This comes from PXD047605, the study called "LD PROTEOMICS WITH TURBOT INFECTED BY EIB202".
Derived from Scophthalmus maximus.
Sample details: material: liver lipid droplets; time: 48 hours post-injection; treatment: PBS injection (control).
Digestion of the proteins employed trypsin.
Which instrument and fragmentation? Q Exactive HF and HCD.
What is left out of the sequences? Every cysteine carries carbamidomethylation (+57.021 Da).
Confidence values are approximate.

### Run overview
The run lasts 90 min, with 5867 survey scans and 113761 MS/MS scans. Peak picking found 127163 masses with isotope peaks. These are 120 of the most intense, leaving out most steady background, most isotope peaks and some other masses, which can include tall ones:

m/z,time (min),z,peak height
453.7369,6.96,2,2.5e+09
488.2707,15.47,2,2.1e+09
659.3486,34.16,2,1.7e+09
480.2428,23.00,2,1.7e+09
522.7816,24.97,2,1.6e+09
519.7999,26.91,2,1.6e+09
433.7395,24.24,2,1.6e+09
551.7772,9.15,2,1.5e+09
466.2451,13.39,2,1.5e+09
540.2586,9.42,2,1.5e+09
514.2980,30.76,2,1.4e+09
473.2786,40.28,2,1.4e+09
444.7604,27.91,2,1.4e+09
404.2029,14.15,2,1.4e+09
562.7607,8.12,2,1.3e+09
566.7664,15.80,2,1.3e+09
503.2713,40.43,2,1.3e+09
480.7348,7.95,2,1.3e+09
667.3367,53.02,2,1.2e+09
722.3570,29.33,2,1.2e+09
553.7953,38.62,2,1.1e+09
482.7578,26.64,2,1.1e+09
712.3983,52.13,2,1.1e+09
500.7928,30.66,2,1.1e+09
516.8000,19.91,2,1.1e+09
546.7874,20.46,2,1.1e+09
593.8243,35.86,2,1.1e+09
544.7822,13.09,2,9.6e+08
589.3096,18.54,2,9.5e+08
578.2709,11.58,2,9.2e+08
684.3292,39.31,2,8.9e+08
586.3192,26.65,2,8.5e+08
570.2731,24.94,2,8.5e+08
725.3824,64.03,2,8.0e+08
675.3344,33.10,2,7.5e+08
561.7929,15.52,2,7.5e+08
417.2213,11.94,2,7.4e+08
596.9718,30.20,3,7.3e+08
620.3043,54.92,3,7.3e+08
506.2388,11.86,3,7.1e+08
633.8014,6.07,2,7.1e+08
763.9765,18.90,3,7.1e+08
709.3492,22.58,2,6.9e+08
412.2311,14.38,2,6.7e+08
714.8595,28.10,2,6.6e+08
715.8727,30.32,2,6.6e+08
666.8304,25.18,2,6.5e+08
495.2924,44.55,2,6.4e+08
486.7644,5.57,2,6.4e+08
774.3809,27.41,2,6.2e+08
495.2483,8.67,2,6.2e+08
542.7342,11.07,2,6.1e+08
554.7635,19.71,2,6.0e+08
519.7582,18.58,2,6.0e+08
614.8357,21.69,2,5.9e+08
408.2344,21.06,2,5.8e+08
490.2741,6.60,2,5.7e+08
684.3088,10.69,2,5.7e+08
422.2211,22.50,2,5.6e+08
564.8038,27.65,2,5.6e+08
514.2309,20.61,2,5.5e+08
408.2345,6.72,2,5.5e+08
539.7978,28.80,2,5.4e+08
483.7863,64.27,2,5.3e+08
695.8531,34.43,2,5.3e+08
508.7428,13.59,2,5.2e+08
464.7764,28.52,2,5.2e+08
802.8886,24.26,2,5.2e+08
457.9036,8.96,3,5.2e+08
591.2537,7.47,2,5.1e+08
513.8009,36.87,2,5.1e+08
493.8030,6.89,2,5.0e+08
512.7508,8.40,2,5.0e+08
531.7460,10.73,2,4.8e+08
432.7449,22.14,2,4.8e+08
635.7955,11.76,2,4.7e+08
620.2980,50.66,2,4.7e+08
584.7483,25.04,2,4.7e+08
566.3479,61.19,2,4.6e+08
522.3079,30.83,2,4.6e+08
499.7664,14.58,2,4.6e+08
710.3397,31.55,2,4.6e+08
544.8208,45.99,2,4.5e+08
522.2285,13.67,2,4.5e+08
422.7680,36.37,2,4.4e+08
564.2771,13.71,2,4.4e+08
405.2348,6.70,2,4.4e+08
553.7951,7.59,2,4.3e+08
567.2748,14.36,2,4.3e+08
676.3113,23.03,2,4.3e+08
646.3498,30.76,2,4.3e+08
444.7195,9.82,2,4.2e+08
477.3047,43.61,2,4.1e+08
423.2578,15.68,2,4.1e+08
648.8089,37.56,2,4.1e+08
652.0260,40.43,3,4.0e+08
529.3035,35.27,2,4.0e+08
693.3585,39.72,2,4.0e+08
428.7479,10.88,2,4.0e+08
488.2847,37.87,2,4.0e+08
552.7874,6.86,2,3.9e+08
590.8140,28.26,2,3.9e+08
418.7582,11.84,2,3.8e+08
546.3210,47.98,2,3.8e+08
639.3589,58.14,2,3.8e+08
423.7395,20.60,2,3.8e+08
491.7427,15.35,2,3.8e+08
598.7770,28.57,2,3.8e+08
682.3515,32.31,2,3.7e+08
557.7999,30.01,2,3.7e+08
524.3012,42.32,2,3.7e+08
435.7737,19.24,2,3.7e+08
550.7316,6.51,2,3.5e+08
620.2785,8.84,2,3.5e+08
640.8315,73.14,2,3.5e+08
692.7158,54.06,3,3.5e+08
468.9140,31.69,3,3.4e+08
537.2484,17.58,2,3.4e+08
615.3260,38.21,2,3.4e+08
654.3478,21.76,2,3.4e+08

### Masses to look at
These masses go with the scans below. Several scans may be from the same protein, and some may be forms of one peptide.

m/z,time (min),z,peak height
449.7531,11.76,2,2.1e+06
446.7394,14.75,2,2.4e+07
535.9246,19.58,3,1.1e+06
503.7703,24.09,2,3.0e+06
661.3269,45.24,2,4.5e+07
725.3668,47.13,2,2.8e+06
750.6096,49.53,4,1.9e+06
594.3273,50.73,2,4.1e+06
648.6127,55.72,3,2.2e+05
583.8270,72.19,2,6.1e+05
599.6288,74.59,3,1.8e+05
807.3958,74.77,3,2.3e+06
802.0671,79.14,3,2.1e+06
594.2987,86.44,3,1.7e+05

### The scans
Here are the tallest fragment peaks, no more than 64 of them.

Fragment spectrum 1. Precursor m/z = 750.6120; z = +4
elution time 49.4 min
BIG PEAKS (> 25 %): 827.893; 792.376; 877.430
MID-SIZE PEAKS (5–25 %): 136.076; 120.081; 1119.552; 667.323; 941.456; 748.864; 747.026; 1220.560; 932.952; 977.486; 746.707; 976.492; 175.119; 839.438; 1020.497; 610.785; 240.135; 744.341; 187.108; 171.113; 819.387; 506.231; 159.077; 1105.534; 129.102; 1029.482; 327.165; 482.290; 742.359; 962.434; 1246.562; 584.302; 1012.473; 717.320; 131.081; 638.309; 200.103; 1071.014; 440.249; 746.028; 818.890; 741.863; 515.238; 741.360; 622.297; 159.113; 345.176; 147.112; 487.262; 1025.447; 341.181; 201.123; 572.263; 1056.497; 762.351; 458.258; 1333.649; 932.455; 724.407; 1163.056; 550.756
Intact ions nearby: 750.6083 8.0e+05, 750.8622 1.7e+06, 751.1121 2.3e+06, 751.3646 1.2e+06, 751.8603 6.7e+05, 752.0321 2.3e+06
Candidate peptides: {"VSASLGCSPTSAQVASYLDEHDELGHLR": 0.99}
Annotated peaks:
int SA-CO: 131.08
imm. Y: 136.08
int SA: 159.08
a2: 159.11
int LG: 171.11
y1: 175.12
b2: 187.11
int AQ: 200.10
int SL: 201.12
b3-H2O: 240.14
b4-H2O: 327.17
b4: 345.18
b5-H2O: 440.25
b5: 458.26
y4: 482.29
int PTSAQV: 584.30
y10^2: 610.79
y11^2: 667.32
y6: 724.41
b8-H2O: 744.34
y20^3: 746.71
y12^2: 748.86
b8: 762.35
y13^2: 792.38
y14-H2O^2: 818.89
y14-NH3^2: 819.39
y14^2: 827.89
y7: 839.44
y15^2: 877.43
y16-H2O^2: 932.46
y16-NH3^2: 932.95
y16^2: 941.46
y8: 976.49
y18^2: 1020.50
b11-H2O: 1029.48
y19^2: 1071.01
y9: 1105.53
y20^2: 1119.55
y21^2: 1163.06
y10: 1220.56
b13: 1246.56
y11: 1333.65

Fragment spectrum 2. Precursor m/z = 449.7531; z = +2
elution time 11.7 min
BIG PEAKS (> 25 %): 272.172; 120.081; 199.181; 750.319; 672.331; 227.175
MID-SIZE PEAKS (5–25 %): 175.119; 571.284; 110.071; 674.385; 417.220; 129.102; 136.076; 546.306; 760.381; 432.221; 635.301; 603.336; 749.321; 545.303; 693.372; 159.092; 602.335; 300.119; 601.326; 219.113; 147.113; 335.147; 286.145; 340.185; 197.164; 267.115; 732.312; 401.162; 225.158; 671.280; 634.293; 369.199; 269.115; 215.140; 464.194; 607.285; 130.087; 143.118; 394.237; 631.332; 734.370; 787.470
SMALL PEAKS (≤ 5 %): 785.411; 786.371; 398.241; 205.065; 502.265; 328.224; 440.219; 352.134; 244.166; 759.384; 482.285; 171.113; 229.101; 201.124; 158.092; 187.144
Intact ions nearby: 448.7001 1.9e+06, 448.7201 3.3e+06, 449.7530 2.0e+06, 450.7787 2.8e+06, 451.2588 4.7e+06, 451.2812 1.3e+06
Candidate peptides: {"IITPSDPR": 0.99}
Annotated peaks:
y1-NH3: 158.09
y1: 175.12
a2: 199.18
b2: 227.18
y2: 272.17
y5^2: 286.15
int PSD: 300.12
b3: 328.22
y5: 571.28
y6: 672.33
y7: 785.41

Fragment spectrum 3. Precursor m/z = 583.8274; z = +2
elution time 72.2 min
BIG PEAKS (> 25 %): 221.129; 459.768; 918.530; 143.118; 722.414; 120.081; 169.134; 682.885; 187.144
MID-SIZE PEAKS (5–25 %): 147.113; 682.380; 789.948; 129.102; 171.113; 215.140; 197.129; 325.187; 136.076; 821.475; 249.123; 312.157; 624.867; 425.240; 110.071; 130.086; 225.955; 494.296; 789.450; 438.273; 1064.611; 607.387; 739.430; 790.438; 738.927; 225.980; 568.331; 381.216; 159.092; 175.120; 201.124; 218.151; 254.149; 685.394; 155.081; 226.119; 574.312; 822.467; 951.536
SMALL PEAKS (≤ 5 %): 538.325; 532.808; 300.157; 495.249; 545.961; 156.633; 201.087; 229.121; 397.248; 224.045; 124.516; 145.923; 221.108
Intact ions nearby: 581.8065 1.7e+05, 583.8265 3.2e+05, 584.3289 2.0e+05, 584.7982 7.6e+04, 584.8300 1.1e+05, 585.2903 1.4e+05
Candidate peptides: {"TFPVDILFSK": 0.99}
Annotated peaks:
imm. F: 120.08
y1-H2O: 129.10
y1-NH3: 130.09
y1: 147.11
int PV-CO: 169.13
int PV: 197.13
a2: 221.13
b2: 249.12
int PVD: 312.16
y3: 381.22
int PVDI: 425.24
y8^2: 459.77
y4: 494.30
int PVDIL: 538.33
y5: 607.39
int PVDILF: 685.39
y6: 722.41
y7: 821.48
y8: 918.53

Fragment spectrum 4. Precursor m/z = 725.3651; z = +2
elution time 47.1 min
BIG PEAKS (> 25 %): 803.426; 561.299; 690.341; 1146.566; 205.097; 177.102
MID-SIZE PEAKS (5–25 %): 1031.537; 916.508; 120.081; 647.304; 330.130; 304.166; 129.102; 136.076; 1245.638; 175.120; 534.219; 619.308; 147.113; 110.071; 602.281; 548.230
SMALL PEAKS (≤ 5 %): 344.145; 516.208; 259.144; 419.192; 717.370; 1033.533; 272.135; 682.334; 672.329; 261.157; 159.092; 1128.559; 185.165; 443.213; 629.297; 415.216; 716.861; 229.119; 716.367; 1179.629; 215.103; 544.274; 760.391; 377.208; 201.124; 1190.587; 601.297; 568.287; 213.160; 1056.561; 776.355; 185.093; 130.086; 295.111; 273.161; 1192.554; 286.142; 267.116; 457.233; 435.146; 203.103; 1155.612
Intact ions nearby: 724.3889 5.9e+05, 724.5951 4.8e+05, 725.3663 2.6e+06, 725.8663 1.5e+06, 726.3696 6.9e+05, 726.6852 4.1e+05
Candidate peptides: {"GFVDDIIEPSTTR": 0.99}
Annotated peaks:
imm. F: 120.08
y1: 175.12
a2: 177.10
int PS: 185.09
int DI-CO: 201.12
int TT: 203.10
b2: 205.10
int VD: 215.10
int DI: 229.12
int PST: 286.14
b3: 304.17
int VDD: 330.13
int DDI: 344.15
b4: 419.19
int VDDI: 443.21
int DDII: 457.23
b5-H2O: 516.21
b5: 534.22
y5-NH3: 544.27
y5: 561.30
a6: 619.31
b6-H2O: 629.30
b6: 647.30
y6-H2O: 672.33
y6: 690.34
b7: 760.39
y7: 803.43
y8: 916.51
y9: 1031.54
y10-H2O: 1128.56
y10: 1146.57
y11: 1245.64

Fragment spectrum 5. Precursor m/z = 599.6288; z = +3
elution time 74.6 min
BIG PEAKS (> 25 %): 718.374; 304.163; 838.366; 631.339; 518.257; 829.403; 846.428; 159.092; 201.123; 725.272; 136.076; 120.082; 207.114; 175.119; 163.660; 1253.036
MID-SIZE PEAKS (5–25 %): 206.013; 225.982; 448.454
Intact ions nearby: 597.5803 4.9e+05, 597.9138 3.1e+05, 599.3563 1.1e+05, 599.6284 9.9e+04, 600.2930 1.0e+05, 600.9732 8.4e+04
Candidate peptides: {"AYDM(ox)LDIIQSIVDER": 0.99}
Annotated peaks:
imm. Y: 136.08
y1: 175.12
int SI: 201.12
a2: 207.11
y2: 304.16
y4: 518.26
y5: 631.34
y6: 718.37
b6: 725.27
y7-NH3: 829.40
b7: 838.37
y7: 846.43

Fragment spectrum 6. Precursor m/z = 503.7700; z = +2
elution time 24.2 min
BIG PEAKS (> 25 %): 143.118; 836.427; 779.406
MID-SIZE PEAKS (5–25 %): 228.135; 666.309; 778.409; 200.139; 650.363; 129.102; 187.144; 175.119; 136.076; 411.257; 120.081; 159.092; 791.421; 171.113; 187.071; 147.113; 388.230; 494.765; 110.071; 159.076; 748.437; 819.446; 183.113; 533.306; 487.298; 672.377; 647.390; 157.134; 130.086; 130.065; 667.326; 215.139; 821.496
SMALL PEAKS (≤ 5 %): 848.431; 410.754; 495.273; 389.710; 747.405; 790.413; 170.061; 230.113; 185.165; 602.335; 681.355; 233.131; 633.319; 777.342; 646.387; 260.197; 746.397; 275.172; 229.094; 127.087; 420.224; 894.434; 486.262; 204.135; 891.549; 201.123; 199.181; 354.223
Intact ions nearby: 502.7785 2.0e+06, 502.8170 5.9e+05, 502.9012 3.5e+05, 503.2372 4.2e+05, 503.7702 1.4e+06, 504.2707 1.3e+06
Candidate peptides: {"GIGEYVNVR": 0.99}
Annotated peaks:
imm. Y: 136.08
a2: 143.12
int GE-CO: 159.08
b2: 171.11
y1: 175.12
int GE: 187.07
a3: 200.14
b3: 228.14
y3: 388.23
y4: 487.30
p-H2O^2: 494.77
y5: 650.36
y6: 779.41
y7: 836.43

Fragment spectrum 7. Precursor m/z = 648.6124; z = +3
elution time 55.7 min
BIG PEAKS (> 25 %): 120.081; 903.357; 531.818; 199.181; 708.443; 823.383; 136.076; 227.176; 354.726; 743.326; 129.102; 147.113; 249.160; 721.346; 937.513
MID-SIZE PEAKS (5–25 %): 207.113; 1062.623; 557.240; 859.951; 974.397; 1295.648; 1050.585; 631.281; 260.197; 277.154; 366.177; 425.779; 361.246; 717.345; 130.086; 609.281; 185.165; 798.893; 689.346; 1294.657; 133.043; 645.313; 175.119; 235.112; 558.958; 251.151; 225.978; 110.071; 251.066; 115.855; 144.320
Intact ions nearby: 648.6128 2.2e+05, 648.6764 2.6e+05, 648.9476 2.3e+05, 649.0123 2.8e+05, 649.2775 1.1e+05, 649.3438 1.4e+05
Candidate peptides: {"LHDWGVDFACWCSYK": 0.99}
Annotated peaks:
imm. H: 110.07
imm. F: 120.08
y1-H2O: 129.10
y1-NH3: 130.09
imm. C(cam): 133.04
imm. Y: 136.08
y1: 147.11
b2: 251.15
b3: 366.18
y4: 557.24
b5: 609.28
y5: 743.33
b7: 823.38
y6: 903.36
y7: 974.40

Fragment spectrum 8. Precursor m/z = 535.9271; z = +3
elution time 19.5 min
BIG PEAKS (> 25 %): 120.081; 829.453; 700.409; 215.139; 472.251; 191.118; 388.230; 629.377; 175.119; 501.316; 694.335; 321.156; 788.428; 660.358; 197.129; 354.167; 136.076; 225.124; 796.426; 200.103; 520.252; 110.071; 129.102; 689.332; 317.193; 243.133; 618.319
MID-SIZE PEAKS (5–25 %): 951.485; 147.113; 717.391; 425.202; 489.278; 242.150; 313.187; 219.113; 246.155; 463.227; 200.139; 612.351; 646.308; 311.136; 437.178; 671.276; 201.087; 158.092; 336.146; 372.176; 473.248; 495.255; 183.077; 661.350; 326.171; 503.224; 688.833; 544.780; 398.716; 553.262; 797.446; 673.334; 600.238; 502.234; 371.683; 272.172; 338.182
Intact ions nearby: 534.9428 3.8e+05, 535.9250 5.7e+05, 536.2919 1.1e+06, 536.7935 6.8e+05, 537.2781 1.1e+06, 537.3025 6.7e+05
Candidate peptides: {"AFPSDHYAVESQVR": 0.99}
Annotated peaks:
imm. H: 110.07
imm. F: 120.08
imm. Y: 136.08
y1-NH3: 158.09
y1: 175.12
a2: 191.12
b2: 219.11
int PSDH: 437.18
y12^3: 463.23
y4-NH3: 472.25
y4: 489.28
y9^2: 544.78
int PSDHY: 600.24
y5: 618.32
int PSDHYA: 671.28
y12^2: 694.34
y6: 717.39
y7: 788.43
y8: 951.49
Likely also present: ELEAQLAAAR, charge 2, m/z 536.29; its peaks: b2 243.13, y2 246.16, y3 317.19, b3 372.18, y4 388.23, y5 501.32, y6 629.38, y7 700.41, y8 829.45

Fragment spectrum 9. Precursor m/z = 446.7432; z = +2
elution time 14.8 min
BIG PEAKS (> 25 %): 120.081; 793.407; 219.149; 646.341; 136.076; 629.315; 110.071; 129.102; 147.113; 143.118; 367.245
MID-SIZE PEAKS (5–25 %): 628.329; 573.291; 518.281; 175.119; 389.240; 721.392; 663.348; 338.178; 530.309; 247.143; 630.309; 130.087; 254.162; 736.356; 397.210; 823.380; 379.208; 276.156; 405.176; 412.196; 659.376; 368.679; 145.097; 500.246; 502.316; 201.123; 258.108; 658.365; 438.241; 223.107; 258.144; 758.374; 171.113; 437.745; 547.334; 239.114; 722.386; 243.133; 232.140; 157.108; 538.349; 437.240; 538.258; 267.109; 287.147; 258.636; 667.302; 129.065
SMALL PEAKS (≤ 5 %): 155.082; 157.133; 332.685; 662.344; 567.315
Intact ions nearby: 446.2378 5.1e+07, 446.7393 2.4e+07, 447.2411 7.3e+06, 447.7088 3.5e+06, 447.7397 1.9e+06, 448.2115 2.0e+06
Candidate peptides: {"VFQELEK": 0.99}
Annotated peaks:
imm. F: 120.08
y1-H2O: 129.10
y1-NH3: 130.09
y1: 147.11
a2: 219.15
int EL: 243.13
b2: 247.14
int QE: 258.11
y2-H2O: 258.14
y2: 276.16
y3: 389.24
y6^2: 397.21
int FQE: 405.18
p-H2O^2: 437.75
y4: 518.28
y5-H2O: 628.33
y5-NH3: 629.32
y5: 646.34
y6: 793.41
Likely also present: RPIYQQTASYGHFGR, charge 4, m/z 445.98; its peaks: y1 175.12, y2 232.14, b2 254.16, b3 367.25, y3 379.21, b4 530.31, y5 573.29, b5 658.37, y6 736.36, y7 823.38

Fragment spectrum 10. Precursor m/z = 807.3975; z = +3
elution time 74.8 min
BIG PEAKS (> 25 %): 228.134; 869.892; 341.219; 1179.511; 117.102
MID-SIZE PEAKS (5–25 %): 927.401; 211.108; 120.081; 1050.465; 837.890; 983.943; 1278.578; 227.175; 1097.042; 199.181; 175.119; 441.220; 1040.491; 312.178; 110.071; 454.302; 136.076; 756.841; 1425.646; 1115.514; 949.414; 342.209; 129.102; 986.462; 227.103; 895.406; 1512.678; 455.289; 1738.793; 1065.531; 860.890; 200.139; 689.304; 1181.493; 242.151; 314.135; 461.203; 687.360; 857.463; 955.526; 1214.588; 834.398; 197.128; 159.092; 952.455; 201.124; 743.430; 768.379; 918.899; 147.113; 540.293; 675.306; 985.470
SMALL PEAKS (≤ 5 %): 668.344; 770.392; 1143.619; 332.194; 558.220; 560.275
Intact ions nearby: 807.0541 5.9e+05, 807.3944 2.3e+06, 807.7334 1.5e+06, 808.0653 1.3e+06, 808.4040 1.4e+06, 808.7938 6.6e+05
Candidate peptides: {"VQLLLDPESFVETDM(ox)FVEHR": 0.99}
Annotated peaks:
imm. H: 110.07
imm. F: 120.08
y1: 175.12
int LL-CO: 199.18
a2: 200.14
b2-NH3: 211.11
int PE: 227.10
int LL: 227.18
b2: 228.13
int QL: 242.15
y2: 312.18
int PES: 314.14
b3: 341.22
y3: 441.22
b4: 454.30
int LLLD: 455.29
int PESF: 461.20
y4: 540.29
int PESFV: 560.28
y5: 687.36
y12^2: 756.84
y6-CH4SO: 770.39
y6: 834.40
y14-CH4SO^2: 837.89
y14-H2O^2: 860.89
y14^2: 869.89
y15-CH4SO^2: 895.41
y15-NH3^2: 918.90
y15^2: 927.40
y7: 949.41
y16^2: 983.94
y17^2: 1040.49
y8: 1050.47
y18^2: 1097.04
y9-CH4SO: 1115.51
y9: 1179.51
y10-CH4SO: 1214.59
y10: 1278.58
y11: 1425.65
y12: 1512.68
y14: 1738.79

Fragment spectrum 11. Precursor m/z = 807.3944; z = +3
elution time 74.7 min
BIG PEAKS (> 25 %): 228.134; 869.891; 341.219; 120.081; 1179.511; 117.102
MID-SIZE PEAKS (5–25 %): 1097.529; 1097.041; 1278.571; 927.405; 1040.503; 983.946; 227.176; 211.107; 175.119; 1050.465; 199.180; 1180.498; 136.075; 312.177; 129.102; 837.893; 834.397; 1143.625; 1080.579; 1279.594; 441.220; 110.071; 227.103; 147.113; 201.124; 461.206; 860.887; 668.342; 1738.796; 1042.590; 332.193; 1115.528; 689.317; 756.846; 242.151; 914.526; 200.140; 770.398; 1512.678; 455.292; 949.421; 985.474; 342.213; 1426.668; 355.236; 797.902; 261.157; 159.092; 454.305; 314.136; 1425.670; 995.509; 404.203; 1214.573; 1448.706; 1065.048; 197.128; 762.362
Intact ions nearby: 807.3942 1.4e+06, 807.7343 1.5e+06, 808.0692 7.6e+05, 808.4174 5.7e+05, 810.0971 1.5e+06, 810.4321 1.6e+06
The same precursor as scan 10 and at about the same time. The peaks in common include scan 10's y12, y12^2, y14, y14^2, y15^2, y16^2, y17^2 and y18^2.
Candidate peptides: {"VQLLLDPESFVETDM(ox)FVEHR": 0.90}
Annotated peaks:
imm. H: 110.07
imm. F: 120.08
y1: 175.12
int LL-CO: 199.18
a2: 200.14
b2-NH3: 211.11
int PE: 227.10
int LL: 227.18
b2: 228.13
int QL: 242.15
y2: 312.18
int PES: 314.14
b3: 341.22
int QLL: 355.24
y3: 441.22
b4: 454.31
int PESF: 461.21
int PESFVE: 689.32
y12^2: 756.85
y6-CH4SO: 770.40
y6: 834.40
y14-CH4SO^2: 837.89
y14-H2O^2: 860.89
y14^2: 869.89
y15^2: 927.41
y7: 949.42
y16^2: 983.95
y17^2: 1040.50
y8: 1050.47
y18^2: 1097.04
y9: 1179.51
y10-CH4SO: 1214.57
y10: 1278.57
y11: 1425.67
y11 isotope: 1426.67
y12: 1512.68
y14: 1738.80

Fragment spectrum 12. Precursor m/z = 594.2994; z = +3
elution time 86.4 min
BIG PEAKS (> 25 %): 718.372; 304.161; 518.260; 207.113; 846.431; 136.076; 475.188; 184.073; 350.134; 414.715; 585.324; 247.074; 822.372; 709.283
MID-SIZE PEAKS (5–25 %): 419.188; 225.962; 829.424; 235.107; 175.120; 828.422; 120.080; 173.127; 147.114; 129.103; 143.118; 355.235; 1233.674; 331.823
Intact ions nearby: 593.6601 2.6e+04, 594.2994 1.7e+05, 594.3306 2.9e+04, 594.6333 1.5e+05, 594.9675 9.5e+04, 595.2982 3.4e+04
Compared with scan 5, the neutral mass is about 15.99 Da lighter. Recurring here: scan 5's y1, y2, y4, y6 and y7. Shifted by that mass: scan 5's b6 to 709.28, b7 to 822.37.
Candidate peptides: {"AYDMLDIIQSIVDER": 0.99}
Annotated peaks:
imm. Y: 136.08
y1: 175.12
a2: 207.11
b2: 235.11
int DM: 247.07
y2: 304.16
b3: 350.13
int IIQ: 355.24
y7-H2O^2: 414.72
y3: 419.19
int DMLD: 475.19
y4: 518.26
b6: 709.28
y6: 718.37
b7: 822.37
y7-H2O: 828.42
y7: 846.43

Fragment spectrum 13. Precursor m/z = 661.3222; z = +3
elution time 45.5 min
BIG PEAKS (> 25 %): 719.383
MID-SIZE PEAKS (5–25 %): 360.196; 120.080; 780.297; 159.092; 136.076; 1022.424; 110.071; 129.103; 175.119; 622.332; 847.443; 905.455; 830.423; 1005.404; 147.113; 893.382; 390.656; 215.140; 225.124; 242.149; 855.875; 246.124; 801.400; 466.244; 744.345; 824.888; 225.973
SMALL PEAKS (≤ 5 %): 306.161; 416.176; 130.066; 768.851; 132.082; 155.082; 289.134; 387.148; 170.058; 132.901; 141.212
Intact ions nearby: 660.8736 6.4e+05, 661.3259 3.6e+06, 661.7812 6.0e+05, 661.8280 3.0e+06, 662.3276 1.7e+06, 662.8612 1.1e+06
Candidate peptides: {"FQM(ox)NNELELQPGVSGFR": 0.99}
Annotated peaks:
imm. F: 120.08
int PG: 155.08
y1: 175.12
int LQ: 242.15
y7^2: 360.20
y4: 466.24
y6: 622.33
y7: 719.38
b6: 780.30
y8-NH3: 830.42
y8: 847.44
b7: 893.38
b8-NH3: 1005.40
b8: 1022.42

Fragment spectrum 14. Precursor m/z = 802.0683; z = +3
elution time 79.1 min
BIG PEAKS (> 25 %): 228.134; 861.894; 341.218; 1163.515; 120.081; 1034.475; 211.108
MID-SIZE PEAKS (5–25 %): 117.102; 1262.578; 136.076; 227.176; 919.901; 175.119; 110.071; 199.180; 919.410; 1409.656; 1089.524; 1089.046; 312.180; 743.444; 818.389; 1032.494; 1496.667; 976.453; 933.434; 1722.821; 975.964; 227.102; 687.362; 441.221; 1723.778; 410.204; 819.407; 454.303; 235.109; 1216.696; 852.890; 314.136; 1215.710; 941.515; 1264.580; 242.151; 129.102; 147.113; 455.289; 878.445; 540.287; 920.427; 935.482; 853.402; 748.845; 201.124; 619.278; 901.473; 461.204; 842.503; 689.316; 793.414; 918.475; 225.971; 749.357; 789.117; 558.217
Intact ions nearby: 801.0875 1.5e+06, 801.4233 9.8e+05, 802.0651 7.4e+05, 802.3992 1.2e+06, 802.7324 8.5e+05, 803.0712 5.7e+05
Relative to scan 11, the neutral mass is about 15.98 Da lighter. The peaks in common include that scan's b2, b3, b4, y1, y2 and y3. Moved by the same mass, divided by the ion's charge: that scan's y7 to 933.43, y8 to 1034.48, y9 to 1163.52, y10 to 1262.58, y12^2 to 748.85.
Candidate peptides: {"VQLLLDPESFVETDMFVEHR": 0.99}
Annotated peaks:
imm. H: 110.07
imm. F: 120.08
y1: 175.12
int LL-CO: 199.18
b2-NH3: 211.11
int PE: 227.10
int LL: 227.18
b2: 228.13
int SF: 235.11
int QL: 242.15
y2: 312.18
int PES: 314.14
b3: 341.22
y3: 441.22
b4: 454.30
int LLLD: 455.29
int PESF: 461.20
y4: 540.29
y5: 687.36
int PESFVE: 689.32
y12^2: 748.85
y6: 818.39
y14-H2O^2: 852.89
y14^2: 861.89
y15^2: 919.41
y7: 933.43
y17^2: 1032.49
y8: 1034.48
y18^2: 1089.05
y9: 1163.52
y10: 1262.58
y11: 1409.66

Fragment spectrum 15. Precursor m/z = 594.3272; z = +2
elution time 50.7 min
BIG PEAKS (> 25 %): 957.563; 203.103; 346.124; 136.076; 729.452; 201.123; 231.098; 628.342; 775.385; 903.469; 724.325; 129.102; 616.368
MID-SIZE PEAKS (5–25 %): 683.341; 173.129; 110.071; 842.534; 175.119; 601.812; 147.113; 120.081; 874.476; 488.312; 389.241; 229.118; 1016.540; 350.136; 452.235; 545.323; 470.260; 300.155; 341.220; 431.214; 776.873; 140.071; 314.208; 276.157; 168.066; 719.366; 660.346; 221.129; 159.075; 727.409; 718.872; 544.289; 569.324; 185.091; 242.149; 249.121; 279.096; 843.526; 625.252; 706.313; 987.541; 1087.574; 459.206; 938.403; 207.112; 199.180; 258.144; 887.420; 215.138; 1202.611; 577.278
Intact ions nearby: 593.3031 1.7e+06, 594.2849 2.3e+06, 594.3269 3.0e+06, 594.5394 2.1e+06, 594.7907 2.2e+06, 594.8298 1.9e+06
Candidate peptides: {"TEDILQVIEK": 0.99}
Annotated peaks:
y1-H2O: 129.10
y1: 147.11
a2: 203.10
b2: 231.10
y2-H2O: 258.14
y2: 276.16
int LQV: 341.22
b3: 346.12
y3: 389.24
a4: 431.21
b4: 459.21
int DILQ: 470.26
y4: 488.31
y5: 616.37
y6: 729.45
y7: 842.53
y8: 957.56

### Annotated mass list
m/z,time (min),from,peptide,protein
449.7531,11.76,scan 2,IITPSDPR,KYNU
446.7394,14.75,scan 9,VFQELEK,KYNU
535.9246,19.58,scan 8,AFPSDHYAVESQVR,KYNU
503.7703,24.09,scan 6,GIGEYVNVR,Pre-mRNA-splicing factor ATP-dependent RNA helicase PRP16 (A0A2U9BCP9)
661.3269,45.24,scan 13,FQM(ox)NNELELQPGVSGFR,KYNU
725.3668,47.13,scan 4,GFVDDIIEPSTTR,"Propionyl-CoA carboxylase beta chain, mitochondrial (A0A6A4THU7)"
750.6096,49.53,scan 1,VSASLGCSPTSAQVASYLDEHDELGHLR,KYNU
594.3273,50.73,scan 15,TEDILQVIEK,KYNU
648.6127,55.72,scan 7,LHDWGVDFACWCSYK,KYNU
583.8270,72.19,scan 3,TFPVDILFSK,Pre-mRNA-splicing factor ATP-dependent RNA helicase PRP16 (A0A2U9BCP9)
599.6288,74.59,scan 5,AYDM(ox)LDIIQSIVDER,"Propionyl-CoA carboxylase beta chain, mitochondrial (A0A6A4THU7)"
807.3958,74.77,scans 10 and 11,VQLLLDPESFVETDM(ox)FVEHR,"Propionyl-CoA carboxylase beta chain, mitochondrial (A0A6A4THU7)"
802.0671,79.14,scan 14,VQLLLDPESFVETDMFVEHR,"Propionyl-CoA carboxylase beta chain, mitochondrial (A0A6A4THU7)"
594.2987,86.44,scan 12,AYDMLDIIQSIVDER,"Propionyl-CoA carboxylase beta chain, mitochondrial (A0A6A4THU7)"

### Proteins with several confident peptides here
- Scans 1, 2, 7, 8, 9, 13 and 15: 7 peptides of Kynureninase (KYNU, A0A6A4TGK3). These scans cover residues 16-43, 164-177, 201-210, 262-276, 314-330, 390-397 and 414-420 of its 561 residues.
- Scans 3 and 6: 2 peptides of Pre-mRNA-splicing factor ATP-dependent RNA helicase PRP16 (SMAX5B_012502, A0A2U9BCP9). These scans cover residues 732-741 and 1110-1118 of its 1250 residues.
- Scans 4, 5, 10, 11, 12 and 14: 3 peptides of Propionyl-CoA carboxylase beta chain, mitochondrial (F2P81_003216, A0A6A4THU7). These scans cover residues 96-115, 339-353 and 526-538 of its 565 residues.